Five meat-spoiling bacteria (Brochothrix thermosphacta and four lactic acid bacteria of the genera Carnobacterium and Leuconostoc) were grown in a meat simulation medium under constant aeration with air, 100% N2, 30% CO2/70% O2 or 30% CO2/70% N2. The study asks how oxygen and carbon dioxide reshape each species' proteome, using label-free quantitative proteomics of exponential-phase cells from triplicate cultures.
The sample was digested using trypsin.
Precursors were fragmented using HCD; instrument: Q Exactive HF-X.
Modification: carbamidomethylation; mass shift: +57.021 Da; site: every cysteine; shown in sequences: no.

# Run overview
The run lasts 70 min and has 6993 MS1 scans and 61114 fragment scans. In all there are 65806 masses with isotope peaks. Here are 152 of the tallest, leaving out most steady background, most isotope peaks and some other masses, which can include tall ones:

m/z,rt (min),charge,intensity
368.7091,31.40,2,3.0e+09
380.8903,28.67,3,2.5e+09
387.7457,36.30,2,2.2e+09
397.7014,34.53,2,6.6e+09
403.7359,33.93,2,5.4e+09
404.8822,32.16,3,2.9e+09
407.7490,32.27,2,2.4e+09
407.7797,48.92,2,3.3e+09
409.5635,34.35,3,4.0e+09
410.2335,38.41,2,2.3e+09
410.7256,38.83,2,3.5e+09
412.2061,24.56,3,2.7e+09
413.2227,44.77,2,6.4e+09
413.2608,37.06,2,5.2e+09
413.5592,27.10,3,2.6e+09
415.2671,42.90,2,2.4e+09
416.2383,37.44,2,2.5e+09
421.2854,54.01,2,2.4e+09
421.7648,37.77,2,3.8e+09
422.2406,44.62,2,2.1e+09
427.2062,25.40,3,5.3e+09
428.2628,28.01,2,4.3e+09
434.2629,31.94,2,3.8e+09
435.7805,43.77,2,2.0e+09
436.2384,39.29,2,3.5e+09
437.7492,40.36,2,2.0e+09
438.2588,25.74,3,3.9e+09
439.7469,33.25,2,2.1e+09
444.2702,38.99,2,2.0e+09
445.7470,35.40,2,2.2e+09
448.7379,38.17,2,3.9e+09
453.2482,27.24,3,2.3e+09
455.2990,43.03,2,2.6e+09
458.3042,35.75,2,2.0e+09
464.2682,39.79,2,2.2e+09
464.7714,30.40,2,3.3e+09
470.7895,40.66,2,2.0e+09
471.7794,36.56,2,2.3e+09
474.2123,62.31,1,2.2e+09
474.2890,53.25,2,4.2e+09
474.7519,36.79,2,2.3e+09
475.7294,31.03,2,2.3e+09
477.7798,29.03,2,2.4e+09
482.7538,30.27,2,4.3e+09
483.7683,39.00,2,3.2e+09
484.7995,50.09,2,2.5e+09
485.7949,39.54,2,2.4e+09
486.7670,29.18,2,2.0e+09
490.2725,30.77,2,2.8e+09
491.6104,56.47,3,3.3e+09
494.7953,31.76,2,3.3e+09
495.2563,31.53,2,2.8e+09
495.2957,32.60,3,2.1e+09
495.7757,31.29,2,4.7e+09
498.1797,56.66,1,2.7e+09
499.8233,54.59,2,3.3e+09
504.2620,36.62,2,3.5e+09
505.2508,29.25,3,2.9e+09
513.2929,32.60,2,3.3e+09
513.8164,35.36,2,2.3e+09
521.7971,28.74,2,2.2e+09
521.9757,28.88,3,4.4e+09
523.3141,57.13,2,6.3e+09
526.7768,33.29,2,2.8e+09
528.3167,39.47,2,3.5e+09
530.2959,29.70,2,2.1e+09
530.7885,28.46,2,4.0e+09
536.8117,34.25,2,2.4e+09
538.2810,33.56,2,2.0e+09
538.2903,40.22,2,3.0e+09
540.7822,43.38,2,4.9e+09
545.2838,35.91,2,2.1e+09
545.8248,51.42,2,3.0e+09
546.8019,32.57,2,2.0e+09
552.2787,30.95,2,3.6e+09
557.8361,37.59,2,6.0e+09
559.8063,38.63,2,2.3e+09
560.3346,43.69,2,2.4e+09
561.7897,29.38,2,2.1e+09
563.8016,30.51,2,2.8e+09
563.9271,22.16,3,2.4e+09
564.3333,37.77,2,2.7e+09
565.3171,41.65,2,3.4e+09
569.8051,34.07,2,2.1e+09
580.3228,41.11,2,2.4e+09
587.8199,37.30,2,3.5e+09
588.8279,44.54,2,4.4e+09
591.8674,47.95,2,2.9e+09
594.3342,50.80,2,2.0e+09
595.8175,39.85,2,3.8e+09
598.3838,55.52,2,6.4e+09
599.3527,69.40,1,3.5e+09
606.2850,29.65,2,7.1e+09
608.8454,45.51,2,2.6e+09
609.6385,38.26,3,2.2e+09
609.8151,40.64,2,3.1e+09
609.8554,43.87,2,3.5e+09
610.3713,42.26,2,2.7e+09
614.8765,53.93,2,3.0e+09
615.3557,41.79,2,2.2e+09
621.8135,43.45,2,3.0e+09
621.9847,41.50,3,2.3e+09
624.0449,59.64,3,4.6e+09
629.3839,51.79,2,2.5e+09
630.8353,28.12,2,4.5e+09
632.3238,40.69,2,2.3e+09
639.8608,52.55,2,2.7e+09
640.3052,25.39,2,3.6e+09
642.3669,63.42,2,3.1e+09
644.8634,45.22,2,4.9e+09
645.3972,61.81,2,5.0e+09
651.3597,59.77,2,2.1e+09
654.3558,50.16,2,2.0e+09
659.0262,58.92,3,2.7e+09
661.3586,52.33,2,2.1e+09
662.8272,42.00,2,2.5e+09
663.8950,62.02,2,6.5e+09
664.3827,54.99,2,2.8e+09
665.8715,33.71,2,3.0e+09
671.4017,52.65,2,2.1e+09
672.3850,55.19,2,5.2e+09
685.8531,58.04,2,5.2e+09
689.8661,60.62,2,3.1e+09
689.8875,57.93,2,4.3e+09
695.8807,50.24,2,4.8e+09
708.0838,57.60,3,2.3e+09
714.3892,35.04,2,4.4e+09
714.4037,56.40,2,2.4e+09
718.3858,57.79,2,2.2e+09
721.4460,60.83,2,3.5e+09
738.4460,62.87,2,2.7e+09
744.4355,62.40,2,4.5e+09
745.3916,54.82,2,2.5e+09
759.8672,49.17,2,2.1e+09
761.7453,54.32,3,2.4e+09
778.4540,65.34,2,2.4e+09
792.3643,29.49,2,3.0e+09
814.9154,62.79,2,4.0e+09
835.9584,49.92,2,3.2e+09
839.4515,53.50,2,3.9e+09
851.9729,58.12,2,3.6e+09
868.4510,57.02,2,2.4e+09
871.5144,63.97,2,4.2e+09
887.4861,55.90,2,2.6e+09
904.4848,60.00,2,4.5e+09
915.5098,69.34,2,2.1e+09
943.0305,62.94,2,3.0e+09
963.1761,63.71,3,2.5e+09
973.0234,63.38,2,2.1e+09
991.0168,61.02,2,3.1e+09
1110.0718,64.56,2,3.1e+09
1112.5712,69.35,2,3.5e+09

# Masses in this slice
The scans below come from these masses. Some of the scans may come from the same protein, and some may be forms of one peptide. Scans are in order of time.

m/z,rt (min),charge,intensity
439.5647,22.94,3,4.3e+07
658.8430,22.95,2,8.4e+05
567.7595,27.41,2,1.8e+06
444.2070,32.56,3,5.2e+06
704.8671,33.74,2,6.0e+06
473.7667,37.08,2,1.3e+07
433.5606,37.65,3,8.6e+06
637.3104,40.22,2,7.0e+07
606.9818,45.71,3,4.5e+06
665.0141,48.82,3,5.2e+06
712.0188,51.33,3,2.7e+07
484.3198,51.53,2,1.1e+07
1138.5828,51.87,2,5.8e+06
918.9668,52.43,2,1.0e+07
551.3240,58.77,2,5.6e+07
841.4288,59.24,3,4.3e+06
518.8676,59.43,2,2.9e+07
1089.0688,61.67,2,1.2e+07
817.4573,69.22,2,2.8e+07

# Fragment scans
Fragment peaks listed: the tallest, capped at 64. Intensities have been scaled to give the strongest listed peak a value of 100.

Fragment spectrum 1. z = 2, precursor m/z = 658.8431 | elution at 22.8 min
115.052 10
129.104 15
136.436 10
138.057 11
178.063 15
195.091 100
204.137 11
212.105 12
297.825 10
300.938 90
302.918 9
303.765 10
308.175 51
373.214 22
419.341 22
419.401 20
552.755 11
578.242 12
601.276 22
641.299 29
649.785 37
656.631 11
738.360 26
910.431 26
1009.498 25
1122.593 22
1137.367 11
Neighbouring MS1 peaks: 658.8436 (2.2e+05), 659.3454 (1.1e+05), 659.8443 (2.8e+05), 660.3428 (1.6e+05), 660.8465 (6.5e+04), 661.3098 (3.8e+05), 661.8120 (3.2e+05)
Peak assignments:
373.214	y3
910.431	y8
1009.498	y9
1122.593	y10
195.091	b2
308.175	b3
129.104	y1-H2O
ID: GHLVSSPEHPEK 0.90
From: Uncharacterized protein (CKN69_03375, A0A2R7ZQX7)

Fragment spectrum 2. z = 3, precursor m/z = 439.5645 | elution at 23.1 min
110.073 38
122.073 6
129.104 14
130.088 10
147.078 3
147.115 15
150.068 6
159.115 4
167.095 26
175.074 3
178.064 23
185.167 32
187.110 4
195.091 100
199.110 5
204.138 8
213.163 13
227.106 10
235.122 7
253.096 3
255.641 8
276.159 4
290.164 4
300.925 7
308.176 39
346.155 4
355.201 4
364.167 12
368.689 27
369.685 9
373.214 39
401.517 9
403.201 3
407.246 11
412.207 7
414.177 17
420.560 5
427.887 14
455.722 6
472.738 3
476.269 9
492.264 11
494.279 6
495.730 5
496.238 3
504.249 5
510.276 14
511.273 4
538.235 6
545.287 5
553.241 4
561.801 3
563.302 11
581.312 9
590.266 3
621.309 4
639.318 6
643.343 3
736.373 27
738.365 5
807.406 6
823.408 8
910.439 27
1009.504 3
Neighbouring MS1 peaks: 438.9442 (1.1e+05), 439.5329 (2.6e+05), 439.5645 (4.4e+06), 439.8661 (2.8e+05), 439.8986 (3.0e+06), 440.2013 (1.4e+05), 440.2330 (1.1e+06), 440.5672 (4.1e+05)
The same neutral mass as scan 1, at another charge and at about the same time. The peaks in common include scan 1's b2, b3, y3, y8 and y9.
Peak assignments:
147.115	y1
276.159	y2
373.214	y3
187.110	y3++
510.276	y4
255.641	y4++
639.318	y5
736.373	y6
368.689	y6++
823.408	y7
412.207	y7++
910.439	y8
455.722	y8++
1009.504	y9
561.801	y10++
420.560	y11+++
195.091	b2
308.176	b3
407.246	b4
494.279	b5
581.312	b6
807.406	b8
472.738	b9++
129.104	y1-H2O
130.088	y1-NH3
355.201	y3-H2O
492.264	y4-H2O
621.309	y5-H2O
403.201	y7-H2O++
290.164	b3-H2O
476.269	b5-H2O
563.302	b6-H2O
167.095	a2
147.078	int(SS-CO)
175.074	int(SS)
185.167	int(LV-CO)
199.110	int(PE-CO)
213.163	int(LV)
227.106	int(PE)
235.122	int(HP)
346.155	int(PEH-H2O)
364.167	int(PEH)
590.266	int(PEHPE)
110.073	H immonium
ID: GHLVSSPEHPEK 0.99
From: Uncharacterized protein (CKN69_03375, A0A2R7ZQX7)

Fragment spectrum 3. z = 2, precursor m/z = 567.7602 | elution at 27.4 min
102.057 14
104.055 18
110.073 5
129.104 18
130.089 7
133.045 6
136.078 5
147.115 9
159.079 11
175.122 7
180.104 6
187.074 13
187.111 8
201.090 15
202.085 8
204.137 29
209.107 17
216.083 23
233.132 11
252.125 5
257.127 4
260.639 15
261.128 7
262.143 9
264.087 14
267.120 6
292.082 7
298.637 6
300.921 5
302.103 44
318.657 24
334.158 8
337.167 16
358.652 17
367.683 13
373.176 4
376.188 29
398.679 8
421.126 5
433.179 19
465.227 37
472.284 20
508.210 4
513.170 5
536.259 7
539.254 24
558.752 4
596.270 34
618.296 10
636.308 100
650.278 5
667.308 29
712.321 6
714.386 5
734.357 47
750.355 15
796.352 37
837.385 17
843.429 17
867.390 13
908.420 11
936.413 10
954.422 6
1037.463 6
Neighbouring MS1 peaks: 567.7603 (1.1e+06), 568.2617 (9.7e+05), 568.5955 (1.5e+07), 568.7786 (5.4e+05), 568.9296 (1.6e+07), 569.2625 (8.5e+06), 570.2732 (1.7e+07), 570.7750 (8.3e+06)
Peak assignments:
147.115	y1
262.143	y2
472.284	y4
714.386	y6
843.429	y7
292.082	b2
421.126	b3
129.104	y1-H2O
130.089	y1-NH3
133.045	a1
264.087	a2
558.752	precursor-H2O++
102.057	E immonium
104.055	M immonium
ID: CMENQPIDK 0.90
From: LacI family transcriptional regulator (CKN69_09885, A0A5F0MZ49)
Probable second peptide in the scan: AHQQMAEASNPYGDGK, charge 3, m/z 568.59; its peaks: y2 204.137, b2 209.107, b3 337.167, y4 376.188, b4 465.227, y5 539.254, b5 596.270, y6 636.308, b6 667.308, y7 750.355, b7 796.352, y8 837.385, b8 867.390, y9 908.420, b9 954.422, y10 1037.463

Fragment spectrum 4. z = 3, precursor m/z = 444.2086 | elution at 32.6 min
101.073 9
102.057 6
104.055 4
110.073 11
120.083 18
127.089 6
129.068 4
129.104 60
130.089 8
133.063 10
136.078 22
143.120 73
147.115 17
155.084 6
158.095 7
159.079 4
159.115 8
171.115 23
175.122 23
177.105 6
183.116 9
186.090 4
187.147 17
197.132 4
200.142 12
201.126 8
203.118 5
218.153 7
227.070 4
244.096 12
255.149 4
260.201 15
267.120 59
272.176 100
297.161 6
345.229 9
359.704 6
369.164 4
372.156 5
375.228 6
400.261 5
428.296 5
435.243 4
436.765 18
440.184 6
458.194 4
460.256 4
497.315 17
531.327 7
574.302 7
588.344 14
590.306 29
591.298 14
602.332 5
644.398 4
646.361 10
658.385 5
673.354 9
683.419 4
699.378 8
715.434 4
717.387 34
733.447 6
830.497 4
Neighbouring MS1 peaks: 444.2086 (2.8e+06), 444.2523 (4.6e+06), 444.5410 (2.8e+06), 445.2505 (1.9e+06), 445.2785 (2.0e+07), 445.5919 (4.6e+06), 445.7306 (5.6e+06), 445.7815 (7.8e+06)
Peak assignments: -
ID: unidentified

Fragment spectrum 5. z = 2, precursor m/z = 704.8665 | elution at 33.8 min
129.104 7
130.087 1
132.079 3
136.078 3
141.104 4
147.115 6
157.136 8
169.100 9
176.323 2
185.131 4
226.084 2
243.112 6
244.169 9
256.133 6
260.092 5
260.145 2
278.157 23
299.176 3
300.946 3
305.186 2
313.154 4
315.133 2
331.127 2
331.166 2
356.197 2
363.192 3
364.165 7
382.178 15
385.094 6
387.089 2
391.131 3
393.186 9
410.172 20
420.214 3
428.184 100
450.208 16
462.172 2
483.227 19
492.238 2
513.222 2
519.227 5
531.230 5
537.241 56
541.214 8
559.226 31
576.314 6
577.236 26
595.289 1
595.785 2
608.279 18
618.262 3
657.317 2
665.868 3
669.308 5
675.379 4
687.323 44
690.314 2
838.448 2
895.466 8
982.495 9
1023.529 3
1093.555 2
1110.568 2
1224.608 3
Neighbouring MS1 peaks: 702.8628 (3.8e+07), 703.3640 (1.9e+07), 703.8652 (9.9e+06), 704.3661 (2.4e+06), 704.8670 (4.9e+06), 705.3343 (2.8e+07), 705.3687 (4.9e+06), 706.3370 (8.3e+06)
Peak assignments:
147.115	y1
305.186	y3
420.214	y4
675.379	y7
838.448	y8
895.466	y9
982.495	y10
1110.568	y11
1224.608	y12
185.131	b2
299.176	b3
129.104	y1-H2O
130.087	y1-NH3
157.136	a2
136.078	Y immonium
ID: AINQSGYVGVDSAK 0.90
From: LacI family transcriptional regulator (CKN69_09885, A0A5F0MZ49)

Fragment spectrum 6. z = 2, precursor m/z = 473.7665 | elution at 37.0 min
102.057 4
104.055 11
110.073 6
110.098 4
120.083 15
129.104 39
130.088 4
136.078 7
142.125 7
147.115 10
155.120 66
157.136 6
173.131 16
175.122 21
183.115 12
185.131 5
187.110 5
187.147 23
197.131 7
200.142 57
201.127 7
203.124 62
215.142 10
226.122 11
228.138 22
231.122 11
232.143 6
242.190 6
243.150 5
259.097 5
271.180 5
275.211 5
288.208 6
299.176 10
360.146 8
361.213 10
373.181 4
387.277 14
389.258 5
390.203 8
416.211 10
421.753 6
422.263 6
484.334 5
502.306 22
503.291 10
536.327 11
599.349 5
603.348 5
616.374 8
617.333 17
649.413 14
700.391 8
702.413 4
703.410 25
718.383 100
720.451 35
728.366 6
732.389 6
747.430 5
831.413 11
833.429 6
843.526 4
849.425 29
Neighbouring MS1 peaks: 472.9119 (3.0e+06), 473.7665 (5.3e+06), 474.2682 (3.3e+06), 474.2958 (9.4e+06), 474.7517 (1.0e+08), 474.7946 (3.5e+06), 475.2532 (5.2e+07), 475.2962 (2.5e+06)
Peak assignments:
147.115	y1
390.203	y3
503.291	y4
616.374	y5
703.410	y6
129.104	y1-H2O
130.088	y1-NH3
373.181	y3-NH3
599.349	y5-NH3
226.122	b3-H2O
102.057	E immonium
ID: GSVSILNEK 0.85
From: LacI family transcriptional regulator (CKN69_09885, A0A5F0MZ49)
Probable second peptide in the scan: VMTDDVIR, charge 2, m/z 474.75; its peaks: y1 175.122, b2 231.122, y2 288.208, y3 387.277, y4 502.306, y5 617.333, y6 718.383, y7 849.425

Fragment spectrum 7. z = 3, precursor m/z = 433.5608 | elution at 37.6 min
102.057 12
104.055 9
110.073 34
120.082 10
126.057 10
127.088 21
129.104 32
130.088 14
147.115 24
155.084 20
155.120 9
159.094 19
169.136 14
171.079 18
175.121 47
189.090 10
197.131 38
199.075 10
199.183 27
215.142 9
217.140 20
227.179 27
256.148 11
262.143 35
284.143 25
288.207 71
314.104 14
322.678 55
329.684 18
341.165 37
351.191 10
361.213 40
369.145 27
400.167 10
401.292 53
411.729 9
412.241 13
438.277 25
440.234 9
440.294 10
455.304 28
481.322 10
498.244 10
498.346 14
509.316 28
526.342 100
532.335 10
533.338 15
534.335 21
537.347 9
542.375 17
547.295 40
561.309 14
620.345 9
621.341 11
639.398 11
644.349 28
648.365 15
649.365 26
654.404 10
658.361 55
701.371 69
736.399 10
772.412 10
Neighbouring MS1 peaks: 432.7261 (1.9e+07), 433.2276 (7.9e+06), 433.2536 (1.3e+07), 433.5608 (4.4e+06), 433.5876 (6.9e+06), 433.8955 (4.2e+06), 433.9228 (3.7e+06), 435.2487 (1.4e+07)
Peak assignments:
175.121	y1
561.309	y5
658.361	y6
329.684	y6++
110.073	H immonium
120.082	F immonium
ID: QLDFHPSEVAR 0.90
From: LacI family transcriptional regulator (CKN69_09885, A0A5F0MZ49)

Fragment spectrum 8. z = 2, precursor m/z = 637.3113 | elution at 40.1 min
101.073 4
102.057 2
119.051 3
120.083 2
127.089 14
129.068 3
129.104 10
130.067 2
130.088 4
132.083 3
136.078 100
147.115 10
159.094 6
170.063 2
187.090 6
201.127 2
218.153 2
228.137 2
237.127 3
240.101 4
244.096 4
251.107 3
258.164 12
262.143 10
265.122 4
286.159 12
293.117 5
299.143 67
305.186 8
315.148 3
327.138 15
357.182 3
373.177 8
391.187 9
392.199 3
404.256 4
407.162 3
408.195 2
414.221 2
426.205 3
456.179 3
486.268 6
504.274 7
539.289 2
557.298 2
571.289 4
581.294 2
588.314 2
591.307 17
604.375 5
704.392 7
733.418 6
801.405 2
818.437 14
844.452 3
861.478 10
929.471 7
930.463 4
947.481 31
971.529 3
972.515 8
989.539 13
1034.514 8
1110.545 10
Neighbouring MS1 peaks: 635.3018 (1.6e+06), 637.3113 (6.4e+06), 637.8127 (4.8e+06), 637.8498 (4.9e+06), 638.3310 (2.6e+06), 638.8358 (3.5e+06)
Peak assignments:
147.115	y1
262.143	y2
391.187	y3
504.274	y4
591.307	y5
704.392	y6
818.437	y7
947.481	y8
1110.545	y9
327.138	b2
456.179	b3
129.104	y1-H2O
130.088	y1-NH3
373.177	y3-H2O
801.405	y7-NH3
929.471	y8-H2O
930.463	y8-NH3
299.143	a2
201.127	int(LS)
228.137	int(NL)
244.096	int(EN)
265.122	int(YE-CO)
293.117	int(YE)
357.182	int(ENL)
407.162	int(YEN)
102.057	E immonium
136.078	Y immonium
ID: YYENLSIEDK 0.99
From: Uncharacterized protein (CKN69_03375, A0A2R7ZQX7)
Probable second peptide in the scan: VWQQESLVSAK, charge 2, m/z 637.85; its peaks: y2 218.153, b2 286.159, y3 305.186, y4 404.256, b3 414.221, y6 604.375, y7 733.418, y8 861.478, y9 989.539

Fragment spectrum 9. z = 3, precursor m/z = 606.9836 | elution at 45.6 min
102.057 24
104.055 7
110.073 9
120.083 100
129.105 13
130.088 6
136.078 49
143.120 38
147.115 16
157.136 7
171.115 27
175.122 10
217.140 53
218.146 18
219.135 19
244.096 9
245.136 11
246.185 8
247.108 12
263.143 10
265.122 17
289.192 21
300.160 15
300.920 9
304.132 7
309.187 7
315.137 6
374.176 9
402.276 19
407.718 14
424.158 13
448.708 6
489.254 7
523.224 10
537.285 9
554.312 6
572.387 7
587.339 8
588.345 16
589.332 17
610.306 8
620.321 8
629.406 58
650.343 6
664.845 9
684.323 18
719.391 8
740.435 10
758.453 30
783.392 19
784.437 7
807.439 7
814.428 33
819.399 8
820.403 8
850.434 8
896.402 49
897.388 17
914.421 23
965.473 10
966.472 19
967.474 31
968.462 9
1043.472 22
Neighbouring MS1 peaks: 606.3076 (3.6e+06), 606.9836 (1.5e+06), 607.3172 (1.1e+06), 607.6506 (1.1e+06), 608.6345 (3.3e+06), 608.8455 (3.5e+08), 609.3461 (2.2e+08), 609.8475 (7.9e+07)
Peak assignments:
147.115	y1
289.192	y3
402.276	y4
572.387	y6
629.406	y7
758.453	y8
664.845	y13++
914.421	b8
129.105	y1-H2O
130.088	y1-NH3
740.435	y8-H2O
374.176	b3-H2O
610.306	b5-H2O
896.402	b8-H2O
897.388	b8-NH3
448.708	b8-H2O++
1043.472	b9-H2O
102.057	a1
265.122	a2
244.096	int(EGG)
263.143	int(YV)
110.073	H immonium
120.083	F immonium
136.078	Y immonium
ID: EYVVHGNDFEGGILAAK 0.99
From: LacI family transcriptional regulator (CKN69_09885, A0A5F0MZ49)
Probable second peptide in the scan: GLEMVM(ox)NTFR, charge 2, m/z 607.30; its peaks: b2 171.115, y1 175.122, b3 300.160, y4 537.285, y5 684.323, y6 783.392

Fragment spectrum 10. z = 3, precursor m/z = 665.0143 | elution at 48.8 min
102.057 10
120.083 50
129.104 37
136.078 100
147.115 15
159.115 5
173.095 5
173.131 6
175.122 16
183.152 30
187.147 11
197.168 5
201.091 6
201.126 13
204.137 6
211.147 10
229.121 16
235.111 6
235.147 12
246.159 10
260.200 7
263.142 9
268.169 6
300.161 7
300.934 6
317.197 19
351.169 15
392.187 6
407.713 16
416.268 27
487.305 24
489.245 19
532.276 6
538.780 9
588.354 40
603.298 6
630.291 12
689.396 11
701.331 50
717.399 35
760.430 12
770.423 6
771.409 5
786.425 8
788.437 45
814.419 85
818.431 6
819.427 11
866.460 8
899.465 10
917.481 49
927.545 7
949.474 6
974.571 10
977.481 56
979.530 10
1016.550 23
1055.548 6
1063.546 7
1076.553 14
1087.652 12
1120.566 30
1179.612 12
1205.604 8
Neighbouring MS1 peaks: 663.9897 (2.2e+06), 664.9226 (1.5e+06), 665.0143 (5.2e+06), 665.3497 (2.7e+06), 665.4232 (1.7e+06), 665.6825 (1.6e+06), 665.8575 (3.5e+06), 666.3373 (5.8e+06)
Peak assignments:
175.122	y1
246.159	y2
317.197	y3
416.268	y4
487.305	y5
588.354	y6
717.399	y7
788.437	y8
917.481	y9
1016.550	y10
1179.612	y11
630.291	b5
701.331	b6
351.169	b6++
814.419	b7
407.713	b7++
977.481	b8
489.245	b8++
1076.553	b9
538.780	b9++
1205.604	b10
603.298	b10++
770.423	y8-H2O
771.409	y8-NH3
899.465	y9-H2O
786.425	a7
173.095	int(TA)
201.091	int(EA)
201.126	int(VE-CO)
229.121	int(VE)
235.147	int(YV-CO)
263.142	int(YV)
300.161	int(VEA)
392.187	int(YVE)
102.057	E immonium
136.078	Y immonium
ID: REDTQALYVEAETAVAAR 0.99
From: DNA-directed RNA polymerase subunit epsilon (rpoY, A0A2R8A0Y5)

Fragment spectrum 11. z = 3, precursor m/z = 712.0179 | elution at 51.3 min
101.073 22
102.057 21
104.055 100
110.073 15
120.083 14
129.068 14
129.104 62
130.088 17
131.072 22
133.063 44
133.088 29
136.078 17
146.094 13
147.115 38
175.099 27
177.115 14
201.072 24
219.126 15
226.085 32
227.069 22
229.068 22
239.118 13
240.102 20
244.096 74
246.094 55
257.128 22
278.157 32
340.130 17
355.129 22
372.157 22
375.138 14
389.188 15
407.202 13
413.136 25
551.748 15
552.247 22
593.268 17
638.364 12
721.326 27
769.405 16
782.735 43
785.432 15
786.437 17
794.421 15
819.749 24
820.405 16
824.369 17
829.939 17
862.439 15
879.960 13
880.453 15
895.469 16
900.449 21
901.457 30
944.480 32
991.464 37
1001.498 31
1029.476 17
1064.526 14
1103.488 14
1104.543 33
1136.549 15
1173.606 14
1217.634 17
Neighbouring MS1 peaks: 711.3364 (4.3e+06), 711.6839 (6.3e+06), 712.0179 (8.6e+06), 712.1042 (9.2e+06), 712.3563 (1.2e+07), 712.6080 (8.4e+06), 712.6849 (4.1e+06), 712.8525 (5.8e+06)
Peak assignments:
147.115	y1
175.099	y3++
593.268	y5
721.326	y6
820.405	y7
991.464	y9
1104.543	y10
1217.634	y11
879.960	y16++
944.480	y17++
1001.498	y18++
246.094	b2
375.138	b3
129.104	y1-H2O
130.088	y1-NH3
229.068	b2-NH3
372.157	int(NEAG)
101.073	Q immonium
102.057	E immonium
104.055	M immonium
110.073	H immonium
136.078	Y immonium
ID: MNEAGYHLILGNVQEDMAK as its M+1 isotope 0.98
From: LacI family transcriptional regulator (CKN69_09885, A0A5F0MZ49)

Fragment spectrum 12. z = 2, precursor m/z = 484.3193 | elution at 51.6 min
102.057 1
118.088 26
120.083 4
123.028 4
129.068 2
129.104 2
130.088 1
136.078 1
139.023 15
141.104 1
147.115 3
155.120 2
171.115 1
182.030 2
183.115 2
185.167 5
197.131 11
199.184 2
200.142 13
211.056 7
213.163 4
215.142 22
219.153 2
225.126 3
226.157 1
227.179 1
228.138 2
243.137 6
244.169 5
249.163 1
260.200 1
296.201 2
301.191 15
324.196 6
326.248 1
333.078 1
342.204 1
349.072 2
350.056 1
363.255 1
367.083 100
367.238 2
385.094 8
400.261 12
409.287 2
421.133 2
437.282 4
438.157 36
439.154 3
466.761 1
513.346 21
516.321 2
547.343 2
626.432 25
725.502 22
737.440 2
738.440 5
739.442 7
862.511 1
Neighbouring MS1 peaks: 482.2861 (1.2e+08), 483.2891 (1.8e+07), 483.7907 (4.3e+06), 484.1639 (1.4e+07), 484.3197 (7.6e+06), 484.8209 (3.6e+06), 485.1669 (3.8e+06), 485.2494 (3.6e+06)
Peak assignments:
147.115	y1
244.169	y2
301.191	y3
400.261	y4
513.346	y5
626.432	y6
725.502	y7
363.255	y7++
243.137	b2
342.204	b3
129.104	y1-H2O
130.088	y1-NH3
226.157	y2-H2O
225.126	b2-H2O
324.196	b3-H2O
437.282	b4-H2O
102.057	a1
215.142	a2
326.248	int(IVL)
367.238	int(LVGP)
ID: EIVLLVGPK 0.99
From: LacI family transcriptional regulator (CKN69_09885, A0A5F0MZ49)

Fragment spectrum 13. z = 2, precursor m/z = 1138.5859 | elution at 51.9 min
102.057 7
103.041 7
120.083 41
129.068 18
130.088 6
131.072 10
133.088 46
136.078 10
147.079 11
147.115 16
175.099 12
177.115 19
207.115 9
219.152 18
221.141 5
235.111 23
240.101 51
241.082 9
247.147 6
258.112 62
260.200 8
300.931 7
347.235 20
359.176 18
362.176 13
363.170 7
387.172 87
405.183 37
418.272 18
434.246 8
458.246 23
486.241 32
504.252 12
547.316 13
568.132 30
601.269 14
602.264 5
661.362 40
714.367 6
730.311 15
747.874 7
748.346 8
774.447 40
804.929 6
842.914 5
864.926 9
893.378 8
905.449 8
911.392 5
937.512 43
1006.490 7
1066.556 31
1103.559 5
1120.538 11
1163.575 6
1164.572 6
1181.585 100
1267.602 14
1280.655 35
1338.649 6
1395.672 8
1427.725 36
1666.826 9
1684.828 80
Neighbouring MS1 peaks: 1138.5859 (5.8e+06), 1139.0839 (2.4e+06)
Peak assignments: -
ID: no reliable match

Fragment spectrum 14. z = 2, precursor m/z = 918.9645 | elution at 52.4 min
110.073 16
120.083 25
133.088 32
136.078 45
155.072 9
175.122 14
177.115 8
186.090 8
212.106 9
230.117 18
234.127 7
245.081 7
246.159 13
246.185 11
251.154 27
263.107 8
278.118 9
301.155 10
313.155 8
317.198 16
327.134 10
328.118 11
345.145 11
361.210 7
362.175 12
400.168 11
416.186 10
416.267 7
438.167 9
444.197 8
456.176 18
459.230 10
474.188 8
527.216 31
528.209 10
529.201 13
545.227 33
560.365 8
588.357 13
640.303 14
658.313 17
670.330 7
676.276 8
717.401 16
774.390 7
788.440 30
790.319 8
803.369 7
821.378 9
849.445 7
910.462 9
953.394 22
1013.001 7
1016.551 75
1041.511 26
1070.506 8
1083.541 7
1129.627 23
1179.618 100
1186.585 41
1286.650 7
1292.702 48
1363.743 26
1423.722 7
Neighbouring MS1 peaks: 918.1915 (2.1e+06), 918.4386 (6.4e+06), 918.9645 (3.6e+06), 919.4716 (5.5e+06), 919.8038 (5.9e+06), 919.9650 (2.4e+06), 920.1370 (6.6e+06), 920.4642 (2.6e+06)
Against scan 10, this peptide measures about 156.11 Da lighter. Shared peaks include that scan's y2, y3, y4, y6, y7, y8, y10 and y11. Moved by the same mass: scan 10's b5 to 474.188 (b4 here), b6 to 545.227 (b5 here), b7 to 658.313 (b6 here), b8 to 821.378 (b7 here).
Peak assignments:
175.122	y1
246.159	y2
317.198	y3
416.267	y4
588.357	y6
717.401	y7
788.440	y8
1016.551	y10
1179.618	y11
1292.702	y12
1363.743	y13
245.081	b2
474.188	b4
545.227	b5
658.313	b6
821.378	b7
328.118	b3-H2O
456.176	b4-H2O
527.216	b5-H2O
640.303	b6-H2O
803.369	b7-H2O
212.106	int(TQ-H2O)
230.117	int(TQ)
301.155	int(TQA)
327.134	int(DTQ-H2O)
345.145	int(DTQ)
416.186	int(DTQA)
136.078	Y immonium
ID: EDTQALYVEAETAVAAR 0.99
From: DNA-directed RNA polymerase subunit epsilon (rpoY, A0A2R8A0Y5)

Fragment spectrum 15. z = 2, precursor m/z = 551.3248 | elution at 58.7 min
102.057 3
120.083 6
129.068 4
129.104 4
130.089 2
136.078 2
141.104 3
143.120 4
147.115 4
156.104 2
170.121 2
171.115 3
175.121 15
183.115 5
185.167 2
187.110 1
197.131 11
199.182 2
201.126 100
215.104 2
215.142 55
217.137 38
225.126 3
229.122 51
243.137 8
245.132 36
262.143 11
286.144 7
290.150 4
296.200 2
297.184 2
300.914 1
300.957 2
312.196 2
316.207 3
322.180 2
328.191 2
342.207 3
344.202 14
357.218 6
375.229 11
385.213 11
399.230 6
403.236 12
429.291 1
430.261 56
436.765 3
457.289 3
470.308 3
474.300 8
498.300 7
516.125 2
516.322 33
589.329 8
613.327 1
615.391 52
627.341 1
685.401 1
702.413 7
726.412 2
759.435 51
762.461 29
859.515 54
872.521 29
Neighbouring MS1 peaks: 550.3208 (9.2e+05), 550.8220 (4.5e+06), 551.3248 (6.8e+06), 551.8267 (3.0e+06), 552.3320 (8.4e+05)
Peak assignments:
175.121	y1
290.150	y2
403.236	y3
516.322	y4
615.391	y5
762.461	y6
859.515	y7
430.261	y7++
243.137	b2
225.126	b2-H2O
322.180	b3-H2O
102.057	a1
215.142	a2
312.196	a3
217.137	int(PF-CO)
245.132	int(PF)
344.202	int(PFV)
457.289	int(IPFV)
685.401	int(PFVLLD)
120.083	F immonium
ID: EIPFVLLDR 0.99
From: LacI family transcriptional regulator (CKN69_09885, A0A5F0MZ49)
Probable second peptide in the scan: DLLGLDVIDK, charge 2, m/z 550.81; its peaks: y1 147.115, b2 229.122, y2 262.143, b3 342.207, y3 375.229, b4 399.230, y4 474.300, y5 589.329, b6 627.341, y6 702.413, b7 726.412, y7 759.435, y8 872.521

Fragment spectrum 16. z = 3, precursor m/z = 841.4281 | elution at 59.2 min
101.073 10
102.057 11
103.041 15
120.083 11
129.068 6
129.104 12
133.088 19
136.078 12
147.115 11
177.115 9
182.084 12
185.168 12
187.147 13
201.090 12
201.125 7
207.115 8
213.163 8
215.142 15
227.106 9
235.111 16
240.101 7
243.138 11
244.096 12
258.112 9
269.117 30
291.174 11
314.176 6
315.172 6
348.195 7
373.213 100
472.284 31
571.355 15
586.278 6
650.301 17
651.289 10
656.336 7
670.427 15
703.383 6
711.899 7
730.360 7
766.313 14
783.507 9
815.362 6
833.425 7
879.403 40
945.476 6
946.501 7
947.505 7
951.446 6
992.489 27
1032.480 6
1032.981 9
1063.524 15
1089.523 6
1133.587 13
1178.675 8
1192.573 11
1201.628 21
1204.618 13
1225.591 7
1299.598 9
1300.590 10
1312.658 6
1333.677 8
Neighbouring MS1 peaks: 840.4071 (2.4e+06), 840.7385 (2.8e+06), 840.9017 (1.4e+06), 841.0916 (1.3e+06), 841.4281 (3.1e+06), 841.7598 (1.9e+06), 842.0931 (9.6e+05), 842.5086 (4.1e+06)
Peak assignments:
147.115	y1
373.213	y3
472.284	y4
571.355	y5
670.427	y6
783.507	y7
1201.628	y11
651.289	b5
766.313	b6
879.403	b7
992.489	b8
1063.524	b9
1192.573	b10
129.104	y1-H2O
1312.658	y12-NH3
656.336	y12-H2O++
227.106	b2-NH3
185.168	int(LV-CO)
201.090	int(AE)
213.163	int(LV)
240.101	int(EQ-H2O)
244.096	int(QN(deam))
258.112	int(EQ)
314.176	int(IAE)
101.073	Q immonium
102.057	E immonium
120.083	F immonium
ID: KDEFMDIIAEQN(deam)GDMLVVVPEK as its M+1 isotope 0.90
From: Uncharacterized protein (CKN69_03375, A0A2R7ZQX7)

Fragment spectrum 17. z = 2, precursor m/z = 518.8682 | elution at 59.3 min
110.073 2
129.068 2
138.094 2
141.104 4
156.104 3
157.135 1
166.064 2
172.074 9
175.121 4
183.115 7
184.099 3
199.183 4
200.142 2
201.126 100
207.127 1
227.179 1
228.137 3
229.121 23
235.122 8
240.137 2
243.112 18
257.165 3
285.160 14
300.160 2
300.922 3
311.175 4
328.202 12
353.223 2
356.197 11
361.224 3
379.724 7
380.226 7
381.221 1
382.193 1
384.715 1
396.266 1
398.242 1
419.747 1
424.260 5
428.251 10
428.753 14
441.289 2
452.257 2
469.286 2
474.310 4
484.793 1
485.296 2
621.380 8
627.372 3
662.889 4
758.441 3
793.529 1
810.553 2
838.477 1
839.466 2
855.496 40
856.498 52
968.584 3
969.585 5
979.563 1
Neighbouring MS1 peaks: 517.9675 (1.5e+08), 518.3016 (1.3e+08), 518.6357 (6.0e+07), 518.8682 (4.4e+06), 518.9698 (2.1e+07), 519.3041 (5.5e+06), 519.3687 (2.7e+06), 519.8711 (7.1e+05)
Peak assignments: -
ID: no peptide assigned

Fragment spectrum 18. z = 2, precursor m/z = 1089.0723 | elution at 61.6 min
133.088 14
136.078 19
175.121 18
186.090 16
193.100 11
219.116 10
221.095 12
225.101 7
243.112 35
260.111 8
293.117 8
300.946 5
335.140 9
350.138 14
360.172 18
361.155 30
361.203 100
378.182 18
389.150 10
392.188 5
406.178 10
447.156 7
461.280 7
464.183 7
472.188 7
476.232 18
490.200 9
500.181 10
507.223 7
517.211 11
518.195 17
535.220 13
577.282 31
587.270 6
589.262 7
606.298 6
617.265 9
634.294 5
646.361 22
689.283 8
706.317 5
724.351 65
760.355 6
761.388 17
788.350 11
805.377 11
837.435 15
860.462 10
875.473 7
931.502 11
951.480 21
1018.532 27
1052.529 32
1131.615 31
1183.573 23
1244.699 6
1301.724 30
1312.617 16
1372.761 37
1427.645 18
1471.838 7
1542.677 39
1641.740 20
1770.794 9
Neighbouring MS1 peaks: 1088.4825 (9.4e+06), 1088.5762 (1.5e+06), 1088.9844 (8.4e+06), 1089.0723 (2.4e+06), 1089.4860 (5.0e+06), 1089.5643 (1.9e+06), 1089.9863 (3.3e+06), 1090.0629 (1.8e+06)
Peak assignments:
461.280	y4
646.361	y7
761.388	y8
860.462	y9
931.502	y10
1018.532	y11
1131.615	y12
1244.699	y13
1301.724	y14
1372.761	y15
1471.838	y16
219.116	b2
805.377	b7
689.283	b6-NH3
788.350	b7-NH3
ID: AFMQNNVAGILSAVDGGASNLK 0.99
From: LacI family transcriptional regulator (CKN69_09885, A0A5F0MZ49)
Probable second peptide in the scan: ANGYEVDDEMTNIFTDWR, charge 2, m/z 1088.48; its peaks: y1 175.121, b2 186.090, b3 243.112, y2 361.203, b4 406.178, y3 476.232, b5 535.220, y4 577.282, b6 634.294, y5 724.351, y6 837.435, y7 951.480, y8 1052.529, y9 1183.573, y10 1312.617, y11 1427.645, y12 1542.677, y13 1641.740, y14 1770.794

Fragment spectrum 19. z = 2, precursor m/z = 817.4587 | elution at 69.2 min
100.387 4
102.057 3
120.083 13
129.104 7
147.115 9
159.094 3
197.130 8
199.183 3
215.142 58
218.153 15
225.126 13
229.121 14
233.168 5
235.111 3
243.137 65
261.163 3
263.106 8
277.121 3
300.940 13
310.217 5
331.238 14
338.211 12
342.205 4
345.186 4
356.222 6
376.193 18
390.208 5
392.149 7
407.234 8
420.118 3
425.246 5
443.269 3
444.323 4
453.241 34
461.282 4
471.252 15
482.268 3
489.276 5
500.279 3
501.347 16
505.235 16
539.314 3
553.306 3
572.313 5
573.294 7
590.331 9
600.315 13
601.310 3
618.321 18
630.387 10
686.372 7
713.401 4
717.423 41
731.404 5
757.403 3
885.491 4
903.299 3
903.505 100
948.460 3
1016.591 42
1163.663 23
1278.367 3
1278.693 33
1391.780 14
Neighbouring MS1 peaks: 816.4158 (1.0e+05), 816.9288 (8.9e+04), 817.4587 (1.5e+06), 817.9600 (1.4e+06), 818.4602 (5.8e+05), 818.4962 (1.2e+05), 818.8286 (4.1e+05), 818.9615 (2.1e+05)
Peak assignments:
147.115	y1
218.153	y2
331.238	y3
444.323	y4
501.347	y5
630.387	y6
717.423	y7
903.505	y8
1016.591	y9
1163.663	y10
1278.693	y11
1391.780	y12
243.137	b2
356.222	b3
471.252	b4
618.321	b5
731.404	b6
129.104	y1-H2O
885.491	y8-H2O
225.126	b2-H2O
338.211	b3-H2O
453.241	b4-H2O
600.315	b5-H2O
713.401	b6-H2O
102.057	a1
215.142	a2
229.121	int(LD)
233.168	int(FI-CO)
235.111	int(DF-CO)
261.163	int(FI)
263.106	int(DF)
342.205	int(LLD)
376.193	int(LDF)
489.276	int(LLDF)
120.083	F immonium
159.094	W immonium
ID: ELLDFIWSEGLLAK 0.99
From: Uncharacterized protein (CKN69_03375, A0A2R7ZQX7)

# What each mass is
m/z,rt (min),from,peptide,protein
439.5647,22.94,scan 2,GHLVSSPEHPEK,Uncharacterized protein (A0A2R7ZQX7)
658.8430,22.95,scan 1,GHLVSSPEHPEK,Uncharacterized protein (A0A2R7ZQX7)
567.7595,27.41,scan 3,CMENQPIDK,LacI family transcriptional regulator (A0A5F0MZ49)
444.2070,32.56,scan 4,unlabelled,-
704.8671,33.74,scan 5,AINQSGYVGVDSAK,LacI family transcriptional regulator (A0A5F0MZ49)
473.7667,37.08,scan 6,GSVSILNEK,LacI family transcriptional regulator (A0A5F0MZ49)
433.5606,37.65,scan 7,QLDFHPSEVAR,LacI family transcriptional regulator (A0A5F0MZ49)
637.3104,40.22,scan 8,YYENLSIEDK,Uncharacterized protein (A0A2R7ZQX7)
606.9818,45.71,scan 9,EYVVHGNDFEGGILAAK,LacI family transcriptional regulator (A0A5F0MZ49)
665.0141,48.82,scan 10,REDTQALYVEAETAVAAR,rpoY
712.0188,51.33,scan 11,MNEAGYHLILGNVQEDMAK as its M+1 isotope,LacI family transcriptional regulator (A0A5F0MZ49)
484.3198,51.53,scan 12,EIVLLVGPK,LacI family transcriptional regulator (A0A5F0MZ49)
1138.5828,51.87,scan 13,unlabelled,-
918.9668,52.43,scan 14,EDTQALYVEAETAVAAR,rpoY
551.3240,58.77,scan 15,EIPFVLLDR,LacI family transcriptional regulator (A0A5F0MZ49)
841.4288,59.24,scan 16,KDEFMDIIAEQN(deam)GDMLVVVPEK as its M+1 isotope,Uncharacterized protein (A0A2R7ZQX7)
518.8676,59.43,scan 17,unlabelled,-
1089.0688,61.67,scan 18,AFMQNNVAGILSAVDGGASNLK,LacI family transcriptional regulator (A0A5F0MZ49)
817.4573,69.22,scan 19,ELLDFIWSEGLLAK,Uncharacterized protein (A0A2R7ZQX7)

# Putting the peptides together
- Scans 1, 2, 8, 16 and 19: 4 peptides of Uncharacterized protein (CKN69_03375, A0A2R7ZQX7). These scans cover residues 8-33, 41-62 and 79-88 of its 95 residues.
- Scans 3, 5, 6, 7, 9, 11, 12, 15 and 18: 9 peptides of LacI family transcriptional regulator (CKN69_09885, A0A5F0MZ49). These scans cover residues 21-34, 42-52, 85-103, 110-140, 146-162, 171-179, 190-198 and 297-305 of its 326 residues.
- Scans 10 and 14: 2 peptides of DNA-directed RNA polymerase subunit epsilon (rpoY, A0A2R8A0Y5). These scans cover residues 17-34 of its 70 residues.